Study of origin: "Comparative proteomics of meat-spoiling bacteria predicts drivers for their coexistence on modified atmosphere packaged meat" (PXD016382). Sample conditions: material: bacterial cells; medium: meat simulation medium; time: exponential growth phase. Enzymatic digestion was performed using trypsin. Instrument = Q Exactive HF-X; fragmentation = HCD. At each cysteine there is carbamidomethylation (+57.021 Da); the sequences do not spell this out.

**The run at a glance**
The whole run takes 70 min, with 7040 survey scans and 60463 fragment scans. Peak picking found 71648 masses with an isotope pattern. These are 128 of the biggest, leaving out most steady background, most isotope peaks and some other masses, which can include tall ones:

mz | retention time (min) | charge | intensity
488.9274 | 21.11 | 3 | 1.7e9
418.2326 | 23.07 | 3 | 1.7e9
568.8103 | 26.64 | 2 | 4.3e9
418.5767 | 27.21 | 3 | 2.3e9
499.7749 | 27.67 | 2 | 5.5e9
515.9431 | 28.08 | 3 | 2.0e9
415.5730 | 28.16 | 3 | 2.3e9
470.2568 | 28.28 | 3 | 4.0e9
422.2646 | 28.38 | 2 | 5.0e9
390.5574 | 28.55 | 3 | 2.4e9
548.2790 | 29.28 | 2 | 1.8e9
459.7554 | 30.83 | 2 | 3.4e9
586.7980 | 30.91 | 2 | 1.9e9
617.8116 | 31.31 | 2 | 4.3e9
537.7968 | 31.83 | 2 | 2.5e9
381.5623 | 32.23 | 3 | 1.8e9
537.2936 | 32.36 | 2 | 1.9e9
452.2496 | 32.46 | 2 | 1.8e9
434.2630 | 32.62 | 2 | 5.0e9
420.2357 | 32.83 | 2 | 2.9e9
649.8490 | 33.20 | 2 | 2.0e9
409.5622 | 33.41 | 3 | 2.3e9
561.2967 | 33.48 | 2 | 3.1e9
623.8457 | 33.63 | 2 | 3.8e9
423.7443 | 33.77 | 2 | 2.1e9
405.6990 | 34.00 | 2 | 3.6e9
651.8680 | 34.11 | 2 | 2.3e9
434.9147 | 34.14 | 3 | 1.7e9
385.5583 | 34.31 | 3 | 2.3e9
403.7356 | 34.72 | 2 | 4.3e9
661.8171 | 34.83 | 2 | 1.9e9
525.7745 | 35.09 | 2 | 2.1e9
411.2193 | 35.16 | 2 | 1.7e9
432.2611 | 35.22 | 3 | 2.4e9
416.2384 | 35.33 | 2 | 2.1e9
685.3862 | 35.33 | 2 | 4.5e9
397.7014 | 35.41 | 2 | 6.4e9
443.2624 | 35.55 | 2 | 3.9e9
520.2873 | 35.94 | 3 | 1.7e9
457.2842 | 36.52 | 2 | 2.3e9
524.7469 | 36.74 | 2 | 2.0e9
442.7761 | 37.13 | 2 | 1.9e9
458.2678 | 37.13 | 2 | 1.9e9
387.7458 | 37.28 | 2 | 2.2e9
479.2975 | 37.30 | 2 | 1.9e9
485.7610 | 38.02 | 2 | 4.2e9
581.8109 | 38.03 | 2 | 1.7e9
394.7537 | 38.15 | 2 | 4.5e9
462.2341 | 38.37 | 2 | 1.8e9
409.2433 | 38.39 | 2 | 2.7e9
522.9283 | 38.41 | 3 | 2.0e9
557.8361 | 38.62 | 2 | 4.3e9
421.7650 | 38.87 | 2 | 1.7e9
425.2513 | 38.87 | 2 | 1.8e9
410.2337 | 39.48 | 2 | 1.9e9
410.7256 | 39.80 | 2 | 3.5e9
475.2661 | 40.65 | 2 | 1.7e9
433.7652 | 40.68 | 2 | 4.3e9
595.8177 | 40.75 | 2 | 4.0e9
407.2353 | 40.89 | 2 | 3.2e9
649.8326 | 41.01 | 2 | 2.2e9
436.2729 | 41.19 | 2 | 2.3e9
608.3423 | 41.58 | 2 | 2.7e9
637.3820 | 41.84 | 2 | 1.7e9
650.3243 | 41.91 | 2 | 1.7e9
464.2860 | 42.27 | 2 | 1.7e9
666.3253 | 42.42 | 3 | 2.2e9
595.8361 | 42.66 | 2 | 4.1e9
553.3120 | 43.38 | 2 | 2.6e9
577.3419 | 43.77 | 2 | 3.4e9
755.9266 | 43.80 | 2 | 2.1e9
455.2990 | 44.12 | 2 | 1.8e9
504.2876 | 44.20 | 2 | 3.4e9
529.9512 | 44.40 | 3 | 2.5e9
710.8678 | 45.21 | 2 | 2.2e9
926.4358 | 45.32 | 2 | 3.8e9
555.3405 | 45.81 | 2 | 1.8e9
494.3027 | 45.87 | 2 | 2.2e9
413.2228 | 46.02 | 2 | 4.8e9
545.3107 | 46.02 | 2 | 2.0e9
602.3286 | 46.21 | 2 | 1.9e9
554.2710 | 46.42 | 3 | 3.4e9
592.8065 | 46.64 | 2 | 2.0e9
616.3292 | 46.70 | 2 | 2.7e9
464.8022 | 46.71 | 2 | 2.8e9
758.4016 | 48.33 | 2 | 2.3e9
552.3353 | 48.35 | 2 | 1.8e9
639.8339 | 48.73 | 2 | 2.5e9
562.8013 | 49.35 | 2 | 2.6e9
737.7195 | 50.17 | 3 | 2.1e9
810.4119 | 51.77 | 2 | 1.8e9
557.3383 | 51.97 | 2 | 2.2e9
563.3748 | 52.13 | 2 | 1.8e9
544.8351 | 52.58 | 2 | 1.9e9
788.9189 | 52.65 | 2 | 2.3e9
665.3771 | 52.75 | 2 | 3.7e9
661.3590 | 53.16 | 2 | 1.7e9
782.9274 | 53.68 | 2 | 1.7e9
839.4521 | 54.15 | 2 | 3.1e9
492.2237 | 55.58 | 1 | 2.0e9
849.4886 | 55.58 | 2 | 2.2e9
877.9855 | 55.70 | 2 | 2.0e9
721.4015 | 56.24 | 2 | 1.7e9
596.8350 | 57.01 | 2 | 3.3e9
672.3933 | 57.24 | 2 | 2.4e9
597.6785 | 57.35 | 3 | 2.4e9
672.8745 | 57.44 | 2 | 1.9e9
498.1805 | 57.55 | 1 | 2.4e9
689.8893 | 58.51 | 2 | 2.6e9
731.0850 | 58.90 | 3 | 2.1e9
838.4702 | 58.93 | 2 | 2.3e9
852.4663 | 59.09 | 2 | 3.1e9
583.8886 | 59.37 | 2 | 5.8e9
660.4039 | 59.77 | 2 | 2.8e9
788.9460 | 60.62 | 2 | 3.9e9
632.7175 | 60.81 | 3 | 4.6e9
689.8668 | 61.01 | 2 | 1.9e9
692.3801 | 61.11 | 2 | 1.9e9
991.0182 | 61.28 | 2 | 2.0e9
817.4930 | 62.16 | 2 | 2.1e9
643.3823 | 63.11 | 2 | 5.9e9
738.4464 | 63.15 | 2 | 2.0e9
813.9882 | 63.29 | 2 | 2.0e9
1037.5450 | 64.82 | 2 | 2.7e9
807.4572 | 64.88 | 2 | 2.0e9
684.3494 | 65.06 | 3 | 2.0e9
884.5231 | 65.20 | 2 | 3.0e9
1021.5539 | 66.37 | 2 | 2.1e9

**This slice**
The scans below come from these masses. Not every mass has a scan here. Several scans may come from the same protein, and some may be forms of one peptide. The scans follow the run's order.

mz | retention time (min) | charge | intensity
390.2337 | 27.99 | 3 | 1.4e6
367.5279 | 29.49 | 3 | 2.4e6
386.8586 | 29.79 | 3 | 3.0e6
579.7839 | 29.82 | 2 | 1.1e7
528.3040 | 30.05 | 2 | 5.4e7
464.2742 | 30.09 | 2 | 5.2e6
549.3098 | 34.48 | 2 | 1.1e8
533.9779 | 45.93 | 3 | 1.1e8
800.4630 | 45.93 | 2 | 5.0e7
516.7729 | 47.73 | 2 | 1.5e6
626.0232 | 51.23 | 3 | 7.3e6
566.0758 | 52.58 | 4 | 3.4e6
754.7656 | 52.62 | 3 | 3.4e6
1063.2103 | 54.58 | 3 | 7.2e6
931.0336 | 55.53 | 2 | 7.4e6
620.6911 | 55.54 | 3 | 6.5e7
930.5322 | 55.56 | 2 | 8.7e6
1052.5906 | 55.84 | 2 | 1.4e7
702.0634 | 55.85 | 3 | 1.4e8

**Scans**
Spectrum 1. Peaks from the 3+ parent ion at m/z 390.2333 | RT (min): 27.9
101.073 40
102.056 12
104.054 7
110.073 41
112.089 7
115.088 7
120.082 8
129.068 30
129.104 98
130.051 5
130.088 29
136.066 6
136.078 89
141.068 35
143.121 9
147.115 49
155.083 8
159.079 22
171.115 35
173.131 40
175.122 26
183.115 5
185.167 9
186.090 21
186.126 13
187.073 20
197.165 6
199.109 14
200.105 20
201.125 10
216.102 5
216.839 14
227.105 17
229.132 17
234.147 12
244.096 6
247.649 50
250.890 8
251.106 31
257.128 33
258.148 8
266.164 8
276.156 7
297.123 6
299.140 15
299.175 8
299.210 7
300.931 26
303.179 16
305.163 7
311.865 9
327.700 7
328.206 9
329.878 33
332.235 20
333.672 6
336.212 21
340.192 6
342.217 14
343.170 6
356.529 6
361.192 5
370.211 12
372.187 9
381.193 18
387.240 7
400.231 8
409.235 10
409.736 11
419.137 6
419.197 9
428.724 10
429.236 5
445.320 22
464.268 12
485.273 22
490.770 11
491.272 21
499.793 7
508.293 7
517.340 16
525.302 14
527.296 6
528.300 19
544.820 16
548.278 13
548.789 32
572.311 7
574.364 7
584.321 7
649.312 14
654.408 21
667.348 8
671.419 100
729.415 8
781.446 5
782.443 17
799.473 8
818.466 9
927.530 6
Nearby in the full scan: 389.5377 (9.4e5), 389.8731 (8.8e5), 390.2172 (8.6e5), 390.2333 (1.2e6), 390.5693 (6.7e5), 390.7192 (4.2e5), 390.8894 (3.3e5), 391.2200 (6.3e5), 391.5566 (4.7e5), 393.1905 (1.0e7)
Annotation:
671.419 → y6+
129.104 → y1-H2O+
147.115 → y1+
101.073 → Imm-Q
171.115 → b2+
257.128 → internal GAQ
130.088 → y1-NH3+
445.320 → y4+
186.090 → internal GAG
336.212 → y6++
491.272 → y10-NH3++
332.235 → y3+
200.105 → internal AGA
528.300 → y11++
782.443 → y7-NH3+
342.217 → a5+
370.211 → b5+
102.056 → Imm-E
464.268 → y9++
143.121 → a2+
799.473 → y7+
299.175 → b4+
400.231 → y7++
499.793 → y10++
327.700 → y6-NH3++
299.210 → internal IGK
574.364 → y5+
927.530 → y9+
340.192 → internal PEI
781.446 → y7-H2O+
Peptide: LGAGAQPEIGKK
Estimated probability: 99%
Source protein: Cell division protein FtsZ (ftsZ, A0A1D2K4K9)

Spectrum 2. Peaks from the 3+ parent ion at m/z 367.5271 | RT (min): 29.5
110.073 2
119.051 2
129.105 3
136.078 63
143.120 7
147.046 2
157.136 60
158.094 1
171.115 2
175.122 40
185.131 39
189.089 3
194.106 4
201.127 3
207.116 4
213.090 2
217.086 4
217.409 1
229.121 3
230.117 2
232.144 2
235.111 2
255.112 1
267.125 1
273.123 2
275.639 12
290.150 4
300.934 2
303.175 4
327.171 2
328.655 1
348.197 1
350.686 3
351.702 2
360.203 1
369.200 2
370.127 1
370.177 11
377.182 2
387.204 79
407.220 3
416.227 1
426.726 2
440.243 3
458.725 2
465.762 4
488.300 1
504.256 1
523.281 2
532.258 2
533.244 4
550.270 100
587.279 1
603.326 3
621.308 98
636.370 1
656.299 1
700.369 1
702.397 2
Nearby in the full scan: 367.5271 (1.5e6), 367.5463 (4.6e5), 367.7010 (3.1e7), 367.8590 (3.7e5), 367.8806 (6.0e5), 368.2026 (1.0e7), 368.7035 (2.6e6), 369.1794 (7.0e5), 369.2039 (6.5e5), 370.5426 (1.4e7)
Annotation:
157.136 → a2+
175.122 → y1+
185.131 → b2+
440.243 → y4+
350.686 → y6++
232.144 → y2+
523.281 → y5-CH4SO+
110.073 → Imm-H
426.726 → y8-CH4SO++
458.725 → y8++
636.370 → y6-CH4SO+
158.094 → y1-NH3+
587.279 → y5+
700.369 → y6+
Peptide: ALSELM(+15.99)AHGR
Estimated probability: 99%
Source protein: Putative transcriptional regulator, AsnC/Lrp family (BTBSAS_80006, A0A2X0PY00)
Probable co-eluting peptide: GLVEVDKQGR, 3+, precursor 367.55. Ions: b2+ 171.115, y3+ 360.203, y4+ 488.300, y5+ 603.326, y6+ 702.397

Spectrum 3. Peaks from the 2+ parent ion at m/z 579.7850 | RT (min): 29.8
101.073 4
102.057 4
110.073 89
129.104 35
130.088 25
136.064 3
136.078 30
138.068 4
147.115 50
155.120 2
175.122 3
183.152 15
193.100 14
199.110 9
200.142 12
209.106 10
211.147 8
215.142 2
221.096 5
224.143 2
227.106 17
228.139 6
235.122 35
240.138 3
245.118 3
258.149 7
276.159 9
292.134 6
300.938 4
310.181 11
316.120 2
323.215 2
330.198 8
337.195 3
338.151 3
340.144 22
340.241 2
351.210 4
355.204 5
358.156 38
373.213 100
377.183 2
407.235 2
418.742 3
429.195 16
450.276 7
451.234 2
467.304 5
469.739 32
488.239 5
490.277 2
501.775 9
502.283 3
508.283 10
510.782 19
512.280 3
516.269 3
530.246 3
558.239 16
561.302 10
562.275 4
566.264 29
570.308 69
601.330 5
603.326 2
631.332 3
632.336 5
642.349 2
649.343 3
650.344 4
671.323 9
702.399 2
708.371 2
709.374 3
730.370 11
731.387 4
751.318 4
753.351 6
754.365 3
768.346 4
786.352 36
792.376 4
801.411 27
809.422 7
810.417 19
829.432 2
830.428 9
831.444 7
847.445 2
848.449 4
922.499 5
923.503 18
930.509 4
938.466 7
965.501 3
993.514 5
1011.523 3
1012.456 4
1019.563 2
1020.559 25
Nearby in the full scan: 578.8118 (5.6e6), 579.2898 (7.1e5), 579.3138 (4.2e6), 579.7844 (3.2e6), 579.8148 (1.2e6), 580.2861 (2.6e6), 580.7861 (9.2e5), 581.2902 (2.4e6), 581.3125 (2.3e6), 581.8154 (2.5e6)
Annotation:
373.213 → y3+
110.073 → Imm-H
147.115 → y1+
358.156 → b3+
786.352 → b7+
129.104 → y1-H2O+
469.739 → y8++
136.078 → Imm-Y
801.411 → y7+
130.088 → y1-NH3+
340.144 → b3-H2O+
227.106 → internal PE
558.239 → b5+
429.195 → b4+
193.100 → a2+
730.370 → y6+
209.106 → internal HA
276.159 → y2+
199.110 → internal PE-CO
671.323 → b6+
258.149 → y2-H2O+
938.466 → y8+
601.330 → y5+
488.239 → y4+
221.096 → b2+
355.204 → y3-H2O+
1012.456 → b9+
768.346 → b7-H2O+
102.057 → Imm-E
338.151 → internal HAE
530.246 → a5+
451.234 → internal HAEI
Peptide: GYHAEIDPEK
Estimated probability: 99%
Source protein: Putative transcriptional regulator, AsnC/Lrp family (BTBSAS_80006, A0A2X0PY00)
Probable co-eluting peptide: HPLTEAPTYK, 2+, precursor 578.81. Ions: b2+ 235.122, y2+ 310.181, y4+ 508.283, b6+ 649.343, y6+ 708.371, b8+ 847.445, y8+ 922.499

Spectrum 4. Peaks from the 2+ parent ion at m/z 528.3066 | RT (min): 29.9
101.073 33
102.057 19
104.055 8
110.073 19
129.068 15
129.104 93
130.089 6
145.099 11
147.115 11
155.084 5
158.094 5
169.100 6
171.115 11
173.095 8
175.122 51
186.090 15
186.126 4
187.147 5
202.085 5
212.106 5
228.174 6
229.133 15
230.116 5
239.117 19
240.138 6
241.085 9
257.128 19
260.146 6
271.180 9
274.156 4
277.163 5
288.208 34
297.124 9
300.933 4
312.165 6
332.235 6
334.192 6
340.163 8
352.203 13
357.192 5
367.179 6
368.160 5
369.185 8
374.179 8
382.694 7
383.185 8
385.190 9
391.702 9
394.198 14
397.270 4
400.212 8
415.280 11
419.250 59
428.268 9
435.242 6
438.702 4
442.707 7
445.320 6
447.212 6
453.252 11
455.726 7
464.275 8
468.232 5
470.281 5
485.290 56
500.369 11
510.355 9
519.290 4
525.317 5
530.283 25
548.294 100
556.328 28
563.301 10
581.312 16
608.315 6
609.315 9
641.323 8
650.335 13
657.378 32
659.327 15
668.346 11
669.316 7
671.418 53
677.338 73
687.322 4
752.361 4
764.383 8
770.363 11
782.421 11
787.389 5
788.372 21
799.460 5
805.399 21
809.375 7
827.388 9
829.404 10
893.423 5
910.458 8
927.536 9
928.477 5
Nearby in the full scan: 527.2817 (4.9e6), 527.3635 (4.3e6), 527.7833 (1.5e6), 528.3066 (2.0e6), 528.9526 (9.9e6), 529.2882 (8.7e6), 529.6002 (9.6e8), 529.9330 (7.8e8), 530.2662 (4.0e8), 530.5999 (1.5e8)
Relative to scan 1, this peptide measures about 113.08 Da lighter. Recurring here: that scan's y1+, y3+, y4+, y6+, y9+ and y9++. Moved by the same mass: that scan's b4+ to 186.090 (b3+ here), b5+ to 257.128 (b4+ here).
Annotation:
129.104 → y1-H2O+
671.418 → y6+
101.073 → a2+
102.057 → Imm-E
257.128 → b4+
239.117 → b4-H2O+
129.068 → b2+
186.090 → b3+
229.133 → a4+
147.115 → y1+
385.190 → b5+
927.536 → y9+
464.275 → y9++
332.235 → y3+
367.179 → b5-H2O+
445.320 → y4+
130.089 → y1-NH3+
158.094 → a3+
357.192 → a5+
368.160 → b5-NH3+
Peptide: GAGAQPEIGKK
Estimated probability: 99%
Source protein: Cell division protein FtsZ (ftsZ, A0A1D2K4K9)

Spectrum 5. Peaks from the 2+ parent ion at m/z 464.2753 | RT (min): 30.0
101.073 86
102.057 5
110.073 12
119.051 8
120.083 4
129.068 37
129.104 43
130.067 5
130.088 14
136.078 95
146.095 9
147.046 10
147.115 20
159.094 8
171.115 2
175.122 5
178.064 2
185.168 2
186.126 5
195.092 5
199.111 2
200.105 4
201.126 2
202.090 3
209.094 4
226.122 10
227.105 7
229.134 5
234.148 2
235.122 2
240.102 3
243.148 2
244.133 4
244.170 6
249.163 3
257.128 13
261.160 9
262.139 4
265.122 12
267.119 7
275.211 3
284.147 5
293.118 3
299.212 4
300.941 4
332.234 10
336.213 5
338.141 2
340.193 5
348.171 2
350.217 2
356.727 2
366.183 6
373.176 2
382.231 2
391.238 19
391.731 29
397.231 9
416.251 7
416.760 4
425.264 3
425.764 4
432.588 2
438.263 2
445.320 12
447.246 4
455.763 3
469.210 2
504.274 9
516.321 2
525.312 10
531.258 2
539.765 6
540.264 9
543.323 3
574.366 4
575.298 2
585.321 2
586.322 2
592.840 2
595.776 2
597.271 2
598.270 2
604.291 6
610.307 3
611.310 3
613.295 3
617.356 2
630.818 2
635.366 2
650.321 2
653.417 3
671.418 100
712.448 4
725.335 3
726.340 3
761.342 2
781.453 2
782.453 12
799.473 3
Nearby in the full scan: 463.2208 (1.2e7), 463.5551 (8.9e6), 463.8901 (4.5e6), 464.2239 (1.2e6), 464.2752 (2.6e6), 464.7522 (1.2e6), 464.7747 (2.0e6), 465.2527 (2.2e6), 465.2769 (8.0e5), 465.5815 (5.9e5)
Relative to scan 4, this peptide measures about 128.06 Da lighter. The peaks in common include that scan's b2+, y1+, y3+, y4+ and y6+. Moved by the same mass: scan 4's b5+ to 257.128 (b3+ here), y9+ to 799.473 (y7+ here).
Annotation:
671.418 → y6+
101.073 → a2+
129.104 → y1-H2O+
129.068 → b2+
391.731 → y7-NH3++
147.115 → y1+
391.238 → y7-H2O++
130.088 → y1-NH3+
257.128 → b3+
445.320 → y4+
782.453 → y7-NH3+
332.234 → y3+
525.312 → internal PEIGK
226.122 → internal QP
227.105 → internal PE
229.134 → a3+
336.213 → y6++
186.126 → internal GK
102.057 → Imm-E
340.193 → internal PEI
299.212 → internal IGK
209.094 → internal PE-H2O
574.366 → y5+
200.105 → internal AQ
240.102 → b3-NH3+
799.473 → y7+
275.211 → y2+
455.763 → precursor-NH3++
199.111 → internal PE-CO
171.115 → internal IG
Peptide: GAQPEIGKK
Estimated probability: 99%
Source protein: Cell division protein FtsZ (ftsZ, A0A1D2K4K9)

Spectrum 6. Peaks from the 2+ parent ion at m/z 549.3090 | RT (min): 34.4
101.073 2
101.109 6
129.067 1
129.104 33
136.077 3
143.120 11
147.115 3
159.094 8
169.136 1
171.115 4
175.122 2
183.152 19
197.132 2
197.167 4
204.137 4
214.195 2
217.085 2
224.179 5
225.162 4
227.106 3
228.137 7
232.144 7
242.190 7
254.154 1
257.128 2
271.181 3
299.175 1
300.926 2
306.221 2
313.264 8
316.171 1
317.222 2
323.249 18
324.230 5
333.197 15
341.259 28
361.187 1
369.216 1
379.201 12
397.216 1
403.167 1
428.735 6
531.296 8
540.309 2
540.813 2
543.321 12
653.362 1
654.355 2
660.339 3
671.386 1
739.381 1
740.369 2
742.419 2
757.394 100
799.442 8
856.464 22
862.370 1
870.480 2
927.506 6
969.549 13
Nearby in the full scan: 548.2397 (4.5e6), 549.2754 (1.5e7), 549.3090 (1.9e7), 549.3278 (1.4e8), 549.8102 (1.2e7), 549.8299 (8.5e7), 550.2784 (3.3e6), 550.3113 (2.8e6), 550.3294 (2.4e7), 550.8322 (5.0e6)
Annotation:
129.104 → y1-H2O+
543.321 → y5+
143.120 → a2+
799.442 → y8+
228.137 → b3+
927.506 → y10+
101.109 → Imm-K
171.115 → b2+
204.137 → y2+
147.115 → y1+
271.181 → a4+
540.813 → precursor-H2O++ 13C
101.073 → Imm-Q
540.309 → precursor-H2O++
317.222 → y3+
654.355 → y6-NH3+
870.480 → y9+
742.419 → y7+
299.175 → b4+
671.386 → y6+
Peptide: GLGAGAQPEIGK
Estimated probability: 90%
Source protein: Cell division protein FtsZ (ftsZ, A0A1D2K4K9)
Probable co-eluting peptide: KLVPEGIEGR, 2+, precursor 549.33. Ions: y1+ 175.122, y2+ 232.144, b2+ 242.190, b3+ 341.259, y3+ 361.187, y5+ 531.296, y6+ 660.339, y7+ 757.394, y8+ 856.464, y9+ 969.549

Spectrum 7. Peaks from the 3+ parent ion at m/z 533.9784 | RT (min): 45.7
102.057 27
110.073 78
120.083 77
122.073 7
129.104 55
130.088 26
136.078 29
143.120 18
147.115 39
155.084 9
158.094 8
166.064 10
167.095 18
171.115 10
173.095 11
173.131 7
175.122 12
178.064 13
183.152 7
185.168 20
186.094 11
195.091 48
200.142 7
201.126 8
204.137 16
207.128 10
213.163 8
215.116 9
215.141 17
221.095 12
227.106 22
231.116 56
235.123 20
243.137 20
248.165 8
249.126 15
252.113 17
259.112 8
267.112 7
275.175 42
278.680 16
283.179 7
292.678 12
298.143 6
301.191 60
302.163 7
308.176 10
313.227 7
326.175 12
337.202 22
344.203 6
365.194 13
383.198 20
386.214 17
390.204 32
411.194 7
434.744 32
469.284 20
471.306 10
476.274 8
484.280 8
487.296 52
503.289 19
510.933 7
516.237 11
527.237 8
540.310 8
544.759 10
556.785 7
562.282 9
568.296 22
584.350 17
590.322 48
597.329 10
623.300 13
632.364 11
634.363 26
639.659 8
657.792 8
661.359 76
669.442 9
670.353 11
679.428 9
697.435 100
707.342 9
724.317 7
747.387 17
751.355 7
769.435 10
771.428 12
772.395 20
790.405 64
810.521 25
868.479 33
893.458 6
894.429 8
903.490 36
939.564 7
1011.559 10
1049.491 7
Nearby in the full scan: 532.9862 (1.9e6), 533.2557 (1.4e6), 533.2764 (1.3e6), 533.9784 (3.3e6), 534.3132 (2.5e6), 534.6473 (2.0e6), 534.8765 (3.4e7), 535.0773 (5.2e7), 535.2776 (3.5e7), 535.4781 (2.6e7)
Annotation:
697.435 → b7+
661.359 → y7+
790.405 → y8+
129.104 → y1-H2O+
487.296 → b5+
590.322 → y6+
275.175 → y3+
147.115 → y1+
903.490 → y9+
390.204 → y4+
102.057 → Imm-E
130.088 → y1-NH3+
810.521 → b8+
469.284 → b5-H2O+
772.395 → y8-H2O+
503.289 → y5+
584.350 → b6+
292.678 → b6++
679.428 → b7-H2O+
669.442 → a7+
201.126 → y2-NH3+
939.564 → b9+
200.142 → b2+
313.227 → b3+
Peptide: KAISSPLLEASIDGAK
Estimated probability: 99%
Source protein: Cell division protein FtsZ (ftsZ, A0A1D2K4K9)

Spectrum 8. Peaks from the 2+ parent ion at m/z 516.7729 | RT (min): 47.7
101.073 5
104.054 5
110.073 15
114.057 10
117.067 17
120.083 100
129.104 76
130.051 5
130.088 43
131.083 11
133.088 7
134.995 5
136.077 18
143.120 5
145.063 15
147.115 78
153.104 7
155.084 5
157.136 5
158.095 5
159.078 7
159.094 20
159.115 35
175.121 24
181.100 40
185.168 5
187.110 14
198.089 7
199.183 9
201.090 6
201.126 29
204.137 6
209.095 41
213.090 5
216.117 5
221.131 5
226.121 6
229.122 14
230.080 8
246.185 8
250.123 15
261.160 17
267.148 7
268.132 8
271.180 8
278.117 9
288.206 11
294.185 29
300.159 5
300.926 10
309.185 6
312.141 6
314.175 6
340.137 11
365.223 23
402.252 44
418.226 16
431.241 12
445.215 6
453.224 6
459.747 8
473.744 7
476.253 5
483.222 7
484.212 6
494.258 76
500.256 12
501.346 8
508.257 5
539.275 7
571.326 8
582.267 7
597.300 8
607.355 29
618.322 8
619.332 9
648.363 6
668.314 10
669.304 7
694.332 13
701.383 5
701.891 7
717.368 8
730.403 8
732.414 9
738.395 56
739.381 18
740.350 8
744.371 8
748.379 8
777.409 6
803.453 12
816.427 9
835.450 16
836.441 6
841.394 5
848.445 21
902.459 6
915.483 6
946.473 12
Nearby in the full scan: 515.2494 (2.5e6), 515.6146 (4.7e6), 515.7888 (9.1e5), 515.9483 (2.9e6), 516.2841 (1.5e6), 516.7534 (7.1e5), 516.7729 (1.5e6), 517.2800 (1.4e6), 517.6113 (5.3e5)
Annotation:
120.083 → Imm-F
147.115 → y1+
129.104 → y1-H2O+
738.395 → y6+
130.088 → y1-NH3+
294.185 → y2+
607.355 → y5+
365.223 → y3+
835.450 → y7+
418.226 → y7++
668.314 → b6+
278.117 → b3-NH3+
459.747 → y8++
539.275 → b5+
267.148 → a3+
198.089 → b2+
314.175 → internal LEA
312.141 → internal T(-18.01)PM
445.215 → internal MLEA
508.257 → precursor-NH3++
104.054 → Imm-M
476.253 → y4-H2O+
Peptide: NT(-18.01)PMLEAFK
Estimated probability: 90%
Source protein: Cell division protein FtsZ (ftsZ, A0A1D2K4K9)

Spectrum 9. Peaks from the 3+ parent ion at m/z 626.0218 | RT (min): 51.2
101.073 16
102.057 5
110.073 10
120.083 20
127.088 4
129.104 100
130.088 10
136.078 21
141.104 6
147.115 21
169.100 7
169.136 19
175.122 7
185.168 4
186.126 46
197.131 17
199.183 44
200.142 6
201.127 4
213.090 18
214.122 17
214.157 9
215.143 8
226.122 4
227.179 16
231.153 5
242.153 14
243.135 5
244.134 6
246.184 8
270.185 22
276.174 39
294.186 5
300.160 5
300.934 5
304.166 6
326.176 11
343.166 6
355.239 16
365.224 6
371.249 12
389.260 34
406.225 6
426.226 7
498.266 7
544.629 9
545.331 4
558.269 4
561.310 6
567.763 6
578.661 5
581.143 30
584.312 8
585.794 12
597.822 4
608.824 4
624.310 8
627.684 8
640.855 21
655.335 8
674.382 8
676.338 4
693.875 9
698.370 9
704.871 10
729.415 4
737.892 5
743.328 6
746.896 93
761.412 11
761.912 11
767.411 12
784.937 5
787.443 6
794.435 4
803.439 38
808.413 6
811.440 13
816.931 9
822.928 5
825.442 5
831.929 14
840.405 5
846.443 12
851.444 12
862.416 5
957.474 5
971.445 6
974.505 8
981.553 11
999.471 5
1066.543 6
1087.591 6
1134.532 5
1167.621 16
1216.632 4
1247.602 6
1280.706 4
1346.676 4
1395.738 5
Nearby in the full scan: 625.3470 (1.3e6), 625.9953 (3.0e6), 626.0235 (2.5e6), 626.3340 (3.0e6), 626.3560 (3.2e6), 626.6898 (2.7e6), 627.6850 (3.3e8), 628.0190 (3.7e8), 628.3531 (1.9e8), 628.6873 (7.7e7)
Relative to scan 8, this peptide measures about 843.51 Da heavier. Shared peaks include that scan's y1+, y2+ and y3+.
Annotation:
129.104 → y1-H2O+
199.183 → a2+
276.174 → y2-H2O+
147.115 → y1+
120.083 → Imm-F
355.239 → b3+
227.179 → b2+
101.073 → Imm-Q
851.444 → y7+
761.912 → y13++ 13C
761.412 → y13++
130.088 → y1-NH3+
704.871 → y12++
816.931 → y14-NH3++
655.335 → y11++
426.226 → y7++
365.224 → y3+
787.443 → y7-CH4SO+
1066.543 → y9+
294.186 → y2+
102.057 → Imm-E
825.442 → y14++
597.822 → y10++
729.415 → y13-CH4SO++
Peptide: LLQIVDKNTPM(+15.99)LEAFK
Estimated probability: 99%
Source protein: Cell division protein FtsZ (ftsZ, A0A1D2K4K9)

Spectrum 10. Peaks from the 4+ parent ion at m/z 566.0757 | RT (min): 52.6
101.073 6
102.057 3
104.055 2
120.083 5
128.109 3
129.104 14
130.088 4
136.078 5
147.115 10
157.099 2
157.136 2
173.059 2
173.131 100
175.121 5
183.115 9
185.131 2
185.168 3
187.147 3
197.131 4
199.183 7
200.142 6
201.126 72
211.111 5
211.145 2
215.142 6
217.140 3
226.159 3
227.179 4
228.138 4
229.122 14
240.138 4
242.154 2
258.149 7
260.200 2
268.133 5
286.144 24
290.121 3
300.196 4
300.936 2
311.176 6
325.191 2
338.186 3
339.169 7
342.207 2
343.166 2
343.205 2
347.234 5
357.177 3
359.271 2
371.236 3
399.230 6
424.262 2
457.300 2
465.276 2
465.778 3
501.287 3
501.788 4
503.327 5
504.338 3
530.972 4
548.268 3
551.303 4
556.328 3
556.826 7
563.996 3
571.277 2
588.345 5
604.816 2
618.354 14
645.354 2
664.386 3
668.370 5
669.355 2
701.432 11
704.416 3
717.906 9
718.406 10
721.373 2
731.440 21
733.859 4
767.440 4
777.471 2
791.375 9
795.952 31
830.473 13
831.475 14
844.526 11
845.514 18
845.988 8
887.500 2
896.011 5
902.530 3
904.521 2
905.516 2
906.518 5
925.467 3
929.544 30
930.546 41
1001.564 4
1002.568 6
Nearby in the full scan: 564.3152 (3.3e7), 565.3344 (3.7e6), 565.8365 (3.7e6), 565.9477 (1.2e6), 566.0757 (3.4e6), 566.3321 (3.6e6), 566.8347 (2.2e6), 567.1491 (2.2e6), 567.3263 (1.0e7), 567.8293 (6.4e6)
Annotation:
201.126 → a2+
795.952 → y14++
286.144 → b3+
229.122 → b2+
718.406 → y12++ 13C
717.906 → y12++
258.149 → a3+
339.169 → b4-H2O+
175.121 → y1+
896.011 → y16++
268.133 → b3-H2O+
668.370 → y11++
211.111 → b2-H2O+
120.083 → Imm-F
767.440 → y13++
300.196 → internal VVT
228.138 → internal VGA
530.972 → y14+++
371.236 → internal LTVG
102.057 → a1+
357.177 → b4+
563.996 → y15+++
242.154 → internal GAL
887.500 → y16-NH3++
343.205 → internal GALT
Peptide: EVGALTVGVVTRPFTFEGPKR as its M+1 isotope
Estimated probability: 99%
Source protein: Cell division protein FtsZ (ftsZ, A0A1D2K4K9)

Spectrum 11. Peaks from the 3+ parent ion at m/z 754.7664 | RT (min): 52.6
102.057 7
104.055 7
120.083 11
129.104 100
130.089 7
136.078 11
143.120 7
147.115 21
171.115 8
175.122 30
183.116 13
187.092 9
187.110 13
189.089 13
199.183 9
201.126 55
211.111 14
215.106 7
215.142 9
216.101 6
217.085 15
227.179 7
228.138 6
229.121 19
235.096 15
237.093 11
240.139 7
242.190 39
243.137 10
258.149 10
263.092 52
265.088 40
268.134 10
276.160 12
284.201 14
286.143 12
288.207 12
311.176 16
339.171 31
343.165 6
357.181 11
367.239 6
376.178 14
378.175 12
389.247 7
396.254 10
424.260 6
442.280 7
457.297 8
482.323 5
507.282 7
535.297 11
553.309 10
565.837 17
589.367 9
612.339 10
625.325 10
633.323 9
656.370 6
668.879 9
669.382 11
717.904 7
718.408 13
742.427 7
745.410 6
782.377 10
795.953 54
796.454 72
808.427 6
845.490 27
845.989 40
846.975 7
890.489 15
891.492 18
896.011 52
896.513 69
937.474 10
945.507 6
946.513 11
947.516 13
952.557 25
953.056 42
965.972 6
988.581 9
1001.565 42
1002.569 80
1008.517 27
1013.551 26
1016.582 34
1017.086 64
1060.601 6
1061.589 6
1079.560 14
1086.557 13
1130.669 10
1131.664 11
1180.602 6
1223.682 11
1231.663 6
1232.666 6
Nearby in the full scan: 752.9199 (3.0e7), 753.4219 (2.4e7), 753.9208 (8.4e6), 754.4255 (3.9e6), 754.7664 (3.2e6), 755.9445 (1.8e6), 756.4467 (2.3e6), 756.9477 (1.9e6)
Annotation:
796.454 → y14++ 13C
896.513 → y16++ 13C
1017.086 → y19++ 13C
201.126 → a2+
795.953 → y14++
896.011 → y16++
953.056 → y17++ 13C
845.989 → y15++ 13C
1016.582 → y19++
339.171 → b4-H2O+
175.122 → y1+
845.490 → y15++
952.557 → y17++
229.121 → b2+
211.111 → b2-H2O+
718.408 → y12++ 13C
286.143 → b3+
120.083 → Imm-F
357.181 → b4+
268.134 → b3-H2O+
553.309 → b6-H2O+
258.149 → a3+
457.297 → y4+
717.904 → y12++
102.057 → a1+
228.138 → internal VGA
Peptide: EVGALTVGVVTRPFTFEGPKR as its M+2 isotope
Estimated probability: 90%
Source protein: Cell division protein FtsZ (ftsZ, A0A1D2K4K9)

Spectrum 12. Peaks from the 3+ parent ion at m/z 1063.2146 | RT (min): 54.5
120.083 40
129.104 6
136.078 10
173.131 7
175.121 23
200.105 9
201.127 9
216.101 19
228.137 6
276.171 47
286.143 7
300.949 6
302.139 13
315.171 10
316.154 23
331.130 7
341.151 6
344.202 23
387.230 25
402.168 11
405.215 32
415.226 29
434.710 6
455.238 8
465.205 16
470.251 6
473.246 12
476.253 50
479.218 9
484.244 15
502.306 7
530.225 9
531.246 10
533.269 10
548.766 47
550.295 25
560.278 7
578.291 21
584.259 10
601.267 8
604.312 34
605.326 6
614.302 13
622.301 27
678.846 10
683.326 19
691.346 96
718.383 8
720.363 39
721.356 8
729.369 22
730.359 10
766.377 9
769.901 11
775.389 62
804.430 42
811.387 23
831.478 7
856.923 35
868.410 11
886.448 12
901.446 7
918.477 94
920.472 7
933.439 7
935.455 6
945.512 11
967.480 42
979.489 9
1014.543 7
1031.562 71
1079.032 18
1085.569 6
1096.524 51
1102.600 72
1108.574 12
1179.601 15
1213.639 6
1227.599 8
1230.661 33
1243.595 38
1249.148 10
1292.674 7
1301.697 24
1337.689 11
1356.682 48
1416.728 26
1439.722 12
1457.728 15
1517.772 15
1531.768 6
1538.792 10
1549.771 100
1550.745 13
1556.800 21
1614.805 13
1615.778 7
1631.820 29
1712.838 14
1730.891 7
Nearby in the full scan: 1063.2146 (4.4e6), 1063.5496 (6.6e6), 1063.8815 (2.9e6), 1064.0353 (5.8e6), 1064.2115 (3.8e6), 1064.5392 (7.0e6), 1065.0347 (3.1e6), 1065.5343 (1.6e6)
Annotation:
691.346 → y6+
918.477 → y8+
1102.600 → y10+
1031.562 → y9+
1096.524 → b10+
476.253 → y4+
1356.682 → b12+
276.171 → y2+
548.766 → b10++
967.480 → b9+
804.430 → y7+
120.083 → Imm-F
720.363 → b13-H2O++
1243.595 → b11+
604.312 → y5+
1230.661 → y11+
405.215 → y3+
1631.820 → y15+
622.301 → b11++
1416.728 → y13+
1301.697 → y12+
811.387 → b7+
175.121 → y1+
729.369 → b13++
1556.800 → b14+
683.326 → b6+
216.101 → internal NT
1079.032 → b20++
484.244 → b9++
1457.728 → b13+
1517.772 → y14+
1179.601 → b11-CH4SO+
302.139 → internal AET
1614.805 → y15-NH3+
886.448 → b16++
1439.722 → b13-H2O+
868.410 → b8+
402.168 → internal NTDA
769.901 → b14-H2O++
315.171 → internal TVN
1538.792 → b14-H2O+
584.259 → b5+
1249.148 → b23++
678.846 → b12++
200.105 → internal AQ
979.489 → b18++
1292.674 → b12-CH4SO+
331.130 → internal NTD
901.446 → y8-NH3+
286.143 → internal GVE
1730.891 → y16+
1014.543 → y9-NH3+
434.710 → b8++
935.455 → b17-NH3++
1085.569 → y10-NH3+
1213.639 → y11-NH3+
228.137 → internal VQ
Peptide: M(+15.99)IEHGVQGVEFITVNTDAQALNLSQAETR
Estimated probability: 99%
Source protein: Cell division protein FtsZ (ftsZ, A0A1D2K4K9)
Probable co-eluting peptide: LSDVYPDGTAYNLTDDIVR, 2+, precursor 1064.03. Ions: b2+ 201.127, b3+ 316.154, b4+ 415.226, y4+ 502.306, b5+ 578.291, y6+ 718.383, y8+ 945.512, y9+ 1108.574, y12+ 1337.689, y14+ 1549.771, y15+ 1712.838

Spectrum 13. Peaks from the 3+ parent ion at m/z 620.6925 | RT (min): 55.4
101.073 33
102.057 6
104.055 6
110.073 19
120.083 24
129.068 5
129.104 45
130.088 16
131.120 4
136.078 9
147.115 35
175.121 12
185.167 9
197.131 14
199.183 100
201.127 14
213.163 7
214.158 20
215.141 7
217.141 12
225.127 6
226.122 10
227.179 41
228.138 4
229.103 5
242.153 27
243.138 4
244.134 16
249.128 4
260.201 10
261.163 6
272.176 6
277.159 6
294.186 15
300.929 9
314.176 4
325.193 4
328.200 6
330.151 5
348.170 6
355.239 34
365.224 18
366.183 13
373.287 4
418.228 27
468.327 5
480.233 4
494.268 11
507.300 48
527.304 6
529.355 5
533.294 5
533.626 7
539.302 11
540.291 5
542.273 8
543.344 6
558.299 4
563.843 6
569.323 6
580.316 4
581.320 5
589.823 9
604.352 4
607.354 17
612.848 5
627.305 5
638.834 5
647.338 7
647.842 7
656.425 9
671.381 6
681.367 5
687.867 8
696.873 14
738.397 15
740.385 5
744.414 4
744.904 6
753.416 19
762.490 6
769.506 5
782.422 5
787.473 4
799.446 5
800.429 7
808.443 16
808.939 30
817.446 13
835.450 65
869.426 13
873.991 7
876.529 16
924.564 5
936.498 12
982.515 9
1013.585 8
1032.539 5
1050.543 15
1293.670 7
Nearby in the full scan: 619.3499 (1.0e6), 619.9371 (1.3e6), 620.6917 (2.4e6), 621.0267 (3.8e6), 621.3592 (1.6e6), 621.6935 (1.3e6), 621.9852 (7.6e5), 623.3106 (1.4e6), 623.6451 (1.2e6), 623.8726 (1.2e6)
Against scan 9, this peptide measures about 15.99 Da lighter. Shared peaks include scan 9's b2+, b3+, y1+, y2+ and y3+. Shifted by that mass, divided by the ion's charge: scan 9's y7+ to 835.450, y7++ to 418.228, y9+ to 1050.543, y10++ to 589.823, y11++ to 647.338.
Annotation:
199.183 → a2+
835.450 → y7+
129.104 → y1-H2O+
227.179 → b2+
147.115 → y1+
355.239 → b3+
101.073 → Imm-Q
808.939 → y14-NH3++
242.153 → internal LQ
418.228 → y7++
120.083 → Imm-F
214.158 → internal LQ-CO
753.416 → y13++
365.224 → y3+
607.354 → y5+
244.134 → internal DK
808.443 → y14-H2O++
130.088 → y1-NH3+
294.186 → y2+
738.397 → y6+
1050.543 → y9+
696.873 → y12++
817.446 → y14++
936.498 → y8+
494.268 → y4+
185.167 → internal IV-CO
589.823 → y10++
687.867 → y12-H2O++
542.273 → internal PMLEA
647.842 → y11++ 13C
873.991 → y15++
647.338 → y11++
213.163 → internal IV
215.141 → internal LE-CO
1293.670 → y11+
744.904 → y13-NH3++
102.057 → Imm-E
277.159 → y2-NH3+
225.127 → internal LE-H2O
104.055 → Imm-M
468.327 → b4+
229.103 → internal PM
1032.539 → y9-H2O+
924.564 → b8+
330.151 → internal TPM
314.176 → internal LEA
243.138 → internal LE
744.414 → y13-H2O++
Peptide: LLQIVDKNTPMLEAFK
Estimated probability: 99%
Source protein: Cell division protein FtsZ (ftsZ, A0A1D2K4K9)

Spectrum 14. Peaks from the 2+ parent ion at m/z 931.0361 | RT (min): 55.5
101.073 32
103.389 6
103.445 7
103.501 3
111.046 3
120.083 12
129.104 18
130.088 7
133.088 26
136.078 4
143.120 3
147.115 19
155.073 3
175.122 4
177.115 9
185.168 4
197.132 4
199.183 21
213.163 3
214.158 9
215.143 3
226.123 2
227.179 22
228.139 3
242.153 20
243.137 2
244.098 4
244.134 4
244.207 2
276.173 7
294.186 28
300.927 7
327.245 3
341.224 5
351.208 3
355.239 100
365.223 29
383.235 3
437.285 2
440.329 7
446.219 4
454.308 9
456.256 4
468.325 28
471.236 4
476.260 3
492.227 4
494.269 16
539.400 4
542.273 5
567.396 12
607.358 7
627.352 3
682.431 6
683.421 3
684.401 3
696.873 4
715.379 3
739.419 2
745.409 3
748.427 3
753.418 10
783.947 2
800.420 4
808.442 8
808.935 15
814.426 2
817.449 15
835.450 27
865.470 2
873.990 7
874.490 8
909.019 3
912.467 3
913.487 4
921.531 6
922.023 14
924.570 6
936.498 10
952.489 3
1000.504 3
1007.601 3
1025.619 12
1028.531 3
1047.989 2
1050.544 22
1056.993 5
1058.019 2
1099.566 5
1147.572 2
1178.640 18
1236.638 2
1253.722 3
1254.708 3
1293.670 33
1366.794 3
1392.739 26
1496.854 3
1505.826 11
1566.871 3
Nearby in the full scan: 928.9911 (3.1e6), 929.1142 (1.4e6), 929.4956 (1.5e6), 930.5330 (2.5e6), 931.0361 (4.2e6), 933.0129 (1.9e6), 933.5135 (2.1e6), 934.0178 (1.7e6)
Annotation:
355.239 → b3+
1293.670 → y11+
101.073 → Imm-Q
365.223 → y3+
294.186 → y2+
468.325 → b4+
835.450 → y7+
1392.739 → y12+
227.179 → b2+
1050.544 → y9+
199.183 → a2+
242.153 → internal LQ
147.115 → y1+
129.104 → y1-H2O+
1178.640 → y10+
494.269 → y4+
817.449 → y14++
808.935 → y14-NH3++
922.023 → precursor-NH3++
567.396 → b5+
120.083 → Imm-F
1025.619 → b9+
1505.826 → y13+
936.498 → y8+
753.418 → y13++
214.158 → internal LQ-CO
454.308 → internal LQIV
874.490 → y15++ 13C
808.442 → y14-H2O++
440.329 → a4+
130.088 → y1-NH3+
607.358 → y5+
276.173 → y2-H2O+
873.990 → y15++
924.570 → b8+
921.531 → precursor-H2O++
341.224 → internal QIV
542.273 → internal PMLEA
539.400 → a5+
696.873 → y12++
185.168 → internal IV-CO
471.236 → internal PMLE
244.134 → internal DK
213.163 → internal IV
748.427 → b13++
215.143 → internal LE-CO
476.260 → y4-H2O+
1366.794 → b12+
1566.871 → b14+
627.352 → b11++
1007.601 → b9-H2O+
327.245 → a3+
243.137 → internal LE
739.419 → b13-H2O++
783.947 → b14++
865.470 → y15-NH3++
Peptide: LLQIVDKNTPMLEAFK as its M+1 isotope
Estimated probability: 99%
Source protein: Cell division protein FtsZ (ftsZ, A0A1D2K4K9)

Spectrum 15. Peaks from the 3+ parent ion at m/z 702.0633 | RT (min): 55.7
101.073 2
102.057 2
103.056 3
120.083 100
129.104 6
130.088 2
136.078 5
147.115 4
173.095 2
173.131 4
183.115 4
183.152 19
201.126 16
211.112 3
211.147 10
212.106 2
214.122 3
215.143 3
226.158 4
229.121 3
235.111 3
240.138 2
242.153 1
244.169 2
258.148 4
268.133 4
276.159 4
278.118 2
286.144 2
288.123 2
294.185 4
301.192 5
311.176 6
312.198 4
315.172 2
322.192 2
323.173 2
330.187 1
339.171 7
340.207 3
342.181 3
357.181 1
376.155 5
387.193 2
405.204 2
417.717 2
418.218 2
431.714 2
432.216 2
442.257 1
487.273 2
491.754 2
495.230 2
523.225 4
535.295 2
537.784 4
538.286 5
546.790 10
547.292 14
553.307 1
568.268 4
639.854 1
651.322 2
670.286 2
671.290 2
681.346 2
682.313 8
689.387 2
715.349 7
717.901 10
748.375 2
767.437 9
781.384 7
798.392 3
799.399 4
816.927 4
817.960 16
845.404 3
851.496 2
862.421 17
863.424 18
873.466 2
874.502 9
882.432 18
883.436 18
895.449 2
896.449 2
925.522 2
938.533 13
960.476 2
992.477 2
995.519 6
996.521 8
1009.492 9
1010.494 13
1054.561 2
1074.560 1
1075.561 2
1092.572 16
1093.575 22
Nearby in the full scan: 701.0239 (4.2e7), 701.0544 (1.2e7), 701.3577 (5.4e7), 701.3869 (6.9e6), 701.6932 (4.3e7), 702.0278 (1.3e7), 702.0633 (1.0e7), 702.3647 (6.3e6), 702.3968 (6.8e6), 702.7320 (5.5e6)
Annotation:
120.083 → Imm-F
201.126 → a2+
817.960 → y15++
938.533 → y18++
717.901 → y13++
874.502 → y16++
767.437 → y14++
339.171 → b4-H2O+
129.104 → y1-H2O+
301.192 → y3+
226.158 → y2-H2O+
147.115 → y1+
268.133 → b3-H2O+
258.148 → a3+
211.112 → b2-H2O+
229.121 → b2+
102.057 → a1+
244.169 → y2+
689.387 → y12++
130.088 → y1-NH3+
286.144 → b3+
639.854 → y11++
242.153 → internal GAL
553.307 → b6-H2O+
357.181 → b4+
Peptide: EVGALTVGVVTRPFTFEGPK
Estimated probability: 99%
Source protein: Cell division protein FtsZ (ftsZ, A0A1D2K4K9)
Probable co-eluting peptide: NPKPYDFFPLTVNYEEK, 3+, precursor 701.02. Ions: b2+ 212.106, y2+ 276.159, y3+ 405.204, y4+ 568.268, y5+ 682.313, b6+ 715.349, y6+ 781.384, b7+ 862.421, y7+ 882.432, y8+ 995.519, b8+ 1009.492, y9+ 1092.572

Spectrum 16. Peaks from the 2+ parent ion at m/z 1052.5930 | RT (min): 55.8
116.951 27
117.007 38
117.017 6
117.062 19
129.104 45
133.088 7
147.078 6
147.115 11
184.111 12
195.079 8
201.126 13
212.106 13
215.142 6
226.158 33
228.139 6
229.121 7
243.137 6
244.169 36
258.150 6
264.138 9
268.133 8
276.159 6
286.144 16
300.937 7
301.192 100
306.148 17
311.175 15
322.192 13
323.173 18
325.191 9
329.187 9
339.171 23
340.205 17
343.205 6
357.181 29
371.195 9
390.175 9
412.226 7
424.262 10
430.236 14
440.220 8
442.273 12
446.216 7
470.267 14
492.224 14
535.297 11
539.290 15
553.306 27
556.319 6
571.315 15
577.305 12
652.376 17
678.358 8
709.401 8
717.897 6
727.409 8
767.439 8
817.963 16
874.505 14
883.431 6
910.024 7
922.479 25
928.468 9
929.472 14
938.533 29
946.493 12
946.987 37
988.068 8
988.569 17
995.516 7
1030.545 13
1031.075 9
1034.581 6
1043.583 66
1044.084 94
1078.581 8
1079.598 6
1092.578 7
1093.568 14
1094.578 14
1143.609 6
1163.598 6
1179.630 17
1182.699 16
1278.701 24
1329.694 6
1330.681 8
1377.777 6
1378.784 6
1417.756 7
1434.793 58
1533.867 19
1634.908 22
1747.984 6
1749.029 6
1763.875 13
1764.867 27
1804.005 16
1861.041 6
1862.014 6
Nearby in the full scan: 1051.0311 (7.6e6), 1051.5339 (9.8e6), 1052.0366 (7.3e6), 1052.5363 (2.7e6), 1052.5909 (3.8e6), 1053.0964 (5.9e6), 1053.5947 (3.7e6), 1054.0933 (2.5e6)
Same neutral mass as scan 15, in a different charge state and at about the same time. Recurring here: that scan's y1+, y2+, y3+, y13++, y14++, y15++, y16++ and y18++.
Annotation:
301.192 → y3+
1044.084 → precursor-NH3++
1043.583 → precursor-H2O++
1434.793 → y13+
129.104 → y1-H2O+
244.169 → y2+
226.158 → y2-H2O+
357.181 → b4+
938.533 → y18++
553.306 → b6-H2O+
922.479 → y8+
1278.701 → y11+
339.171 → b4-H2O+
1634.908 → y15+
1533.867 → y14+
1179.630 → y10+
988.569 → y19++ 13C
652.376 → b7-H2O+
817.963 → y15++
1182.699 → b12+
1804.005 → b17+
286.144 → b3+
571.315 → b6+
430.236 → y4+
874.505 → y16++
470.267 → b5+
201.126 → a2+
577.305 → y5+
442.273 → a5+
147.115 → y1+
329.187 → a4+
988.068 → y19++
767.439 → y14++
268.133 → b3-H2O+
709.401 → b8-H2O+
1078.581 → y9+
678.358 → y6+
727.409 → b8+
1417.756 → y13-NH3+
910.024 → y17++
412.226 → y4-H2O+
229.121 → b2+
1747.984 → y16+
717.897 → y13++
1378.784 → y12+ 13C
228.139 → internal VGA
343.205 → internal GALT
215.142 → internal LT
1377.777 → y12+
258.150 → a3+
Peptide: EVGALTVGVVTRPFTFEGPK
Estimated probability: 99%
Source protein: Cell division protein FtsZ (ftsZ, A0A1D2K4K9)

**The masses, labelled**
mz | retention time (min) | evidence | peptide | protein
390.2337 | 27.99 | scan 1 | LGAGAQPEIGKK | ftsZ
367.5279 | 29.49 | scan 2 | ALSELM(+15.99)AHGR | Putative transcriptional regulator, AsnC/Lrp family (A0A2X0PY00)
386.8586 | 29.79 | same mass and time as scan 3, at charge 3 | GYHAEIDPEK | Putative transcriptional regulator, AsnC/Lrp family (A0A2X0PY00)
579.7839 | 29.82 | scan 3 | GYHAEIDPEK | Putative transcriptional regulator, AsnC/Lrp family (A0A2X0PY00)
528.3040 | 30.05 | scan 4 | GAGAQPEIGKK | ftsZ
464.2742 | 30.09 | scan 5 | GAQPEIGKK | ftsZ
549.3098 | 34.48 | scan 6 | GLGAGAQPEIGK | ftsZ
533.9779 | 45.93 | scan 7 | KAISSPLLEASIDGAK | ftsZ
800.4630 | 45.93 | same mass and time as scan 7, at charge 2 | KAISSPLLEASIDGAK | ftsZ
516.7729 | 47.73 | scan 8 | NT(-18.01)PMLEAFK | ftsZ
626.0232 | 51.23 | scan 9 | LLQIVDKNTPM(+15.99)LEAFK | ftsZ
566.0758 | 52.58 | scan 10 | EVGALTVGVVTRPFTFEGPKR as its M+1 isotope | ftsZ
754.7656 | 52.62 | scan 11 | EVGALTVGVVTRPFTFEGPKR as its M+2 isotope | ftsZ
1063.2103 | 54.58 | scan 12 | M(+15.99)IEHGVQGVEFITVNTDAQALNLSQAETR | ftsZ
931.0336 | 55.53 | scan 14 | LLQIVDKNTPMLEAFK as its M+1 isotope | ftsZ
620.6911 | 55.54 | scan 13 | LLQIVDKNTPMLEAFK | ftsZ
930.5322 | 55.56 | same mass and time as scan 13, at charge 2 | LLQIVDKNTPMLEAFK | ftsZ
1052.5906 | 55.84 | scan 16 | EVGALTVGVVTRPFTFEGPK | ftsZ
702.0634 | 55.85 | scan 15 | EVGALTVGVVTRPFTFEGPK | ftsZ

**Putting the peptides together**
- Scans 1, 4, 5, 6, 7, 8, 9, 10, 11, 12, 13, 14, 15 and 16: 10 peptides of Cell division protein FtsZ (ftsZ, A0A1D2K4K9). These scans cover residues 30-58, 68-80, 123-143, 169-184 and 243-258 of its 376 residues.
- Scans 2 and 3: 2 peptides of Putative transcriptional regulator, AsnC/Lrp family (BTBSAS_80006, A0A2X0PY00). These scans cover residues 10-19 and 51-60 of its 155 residues.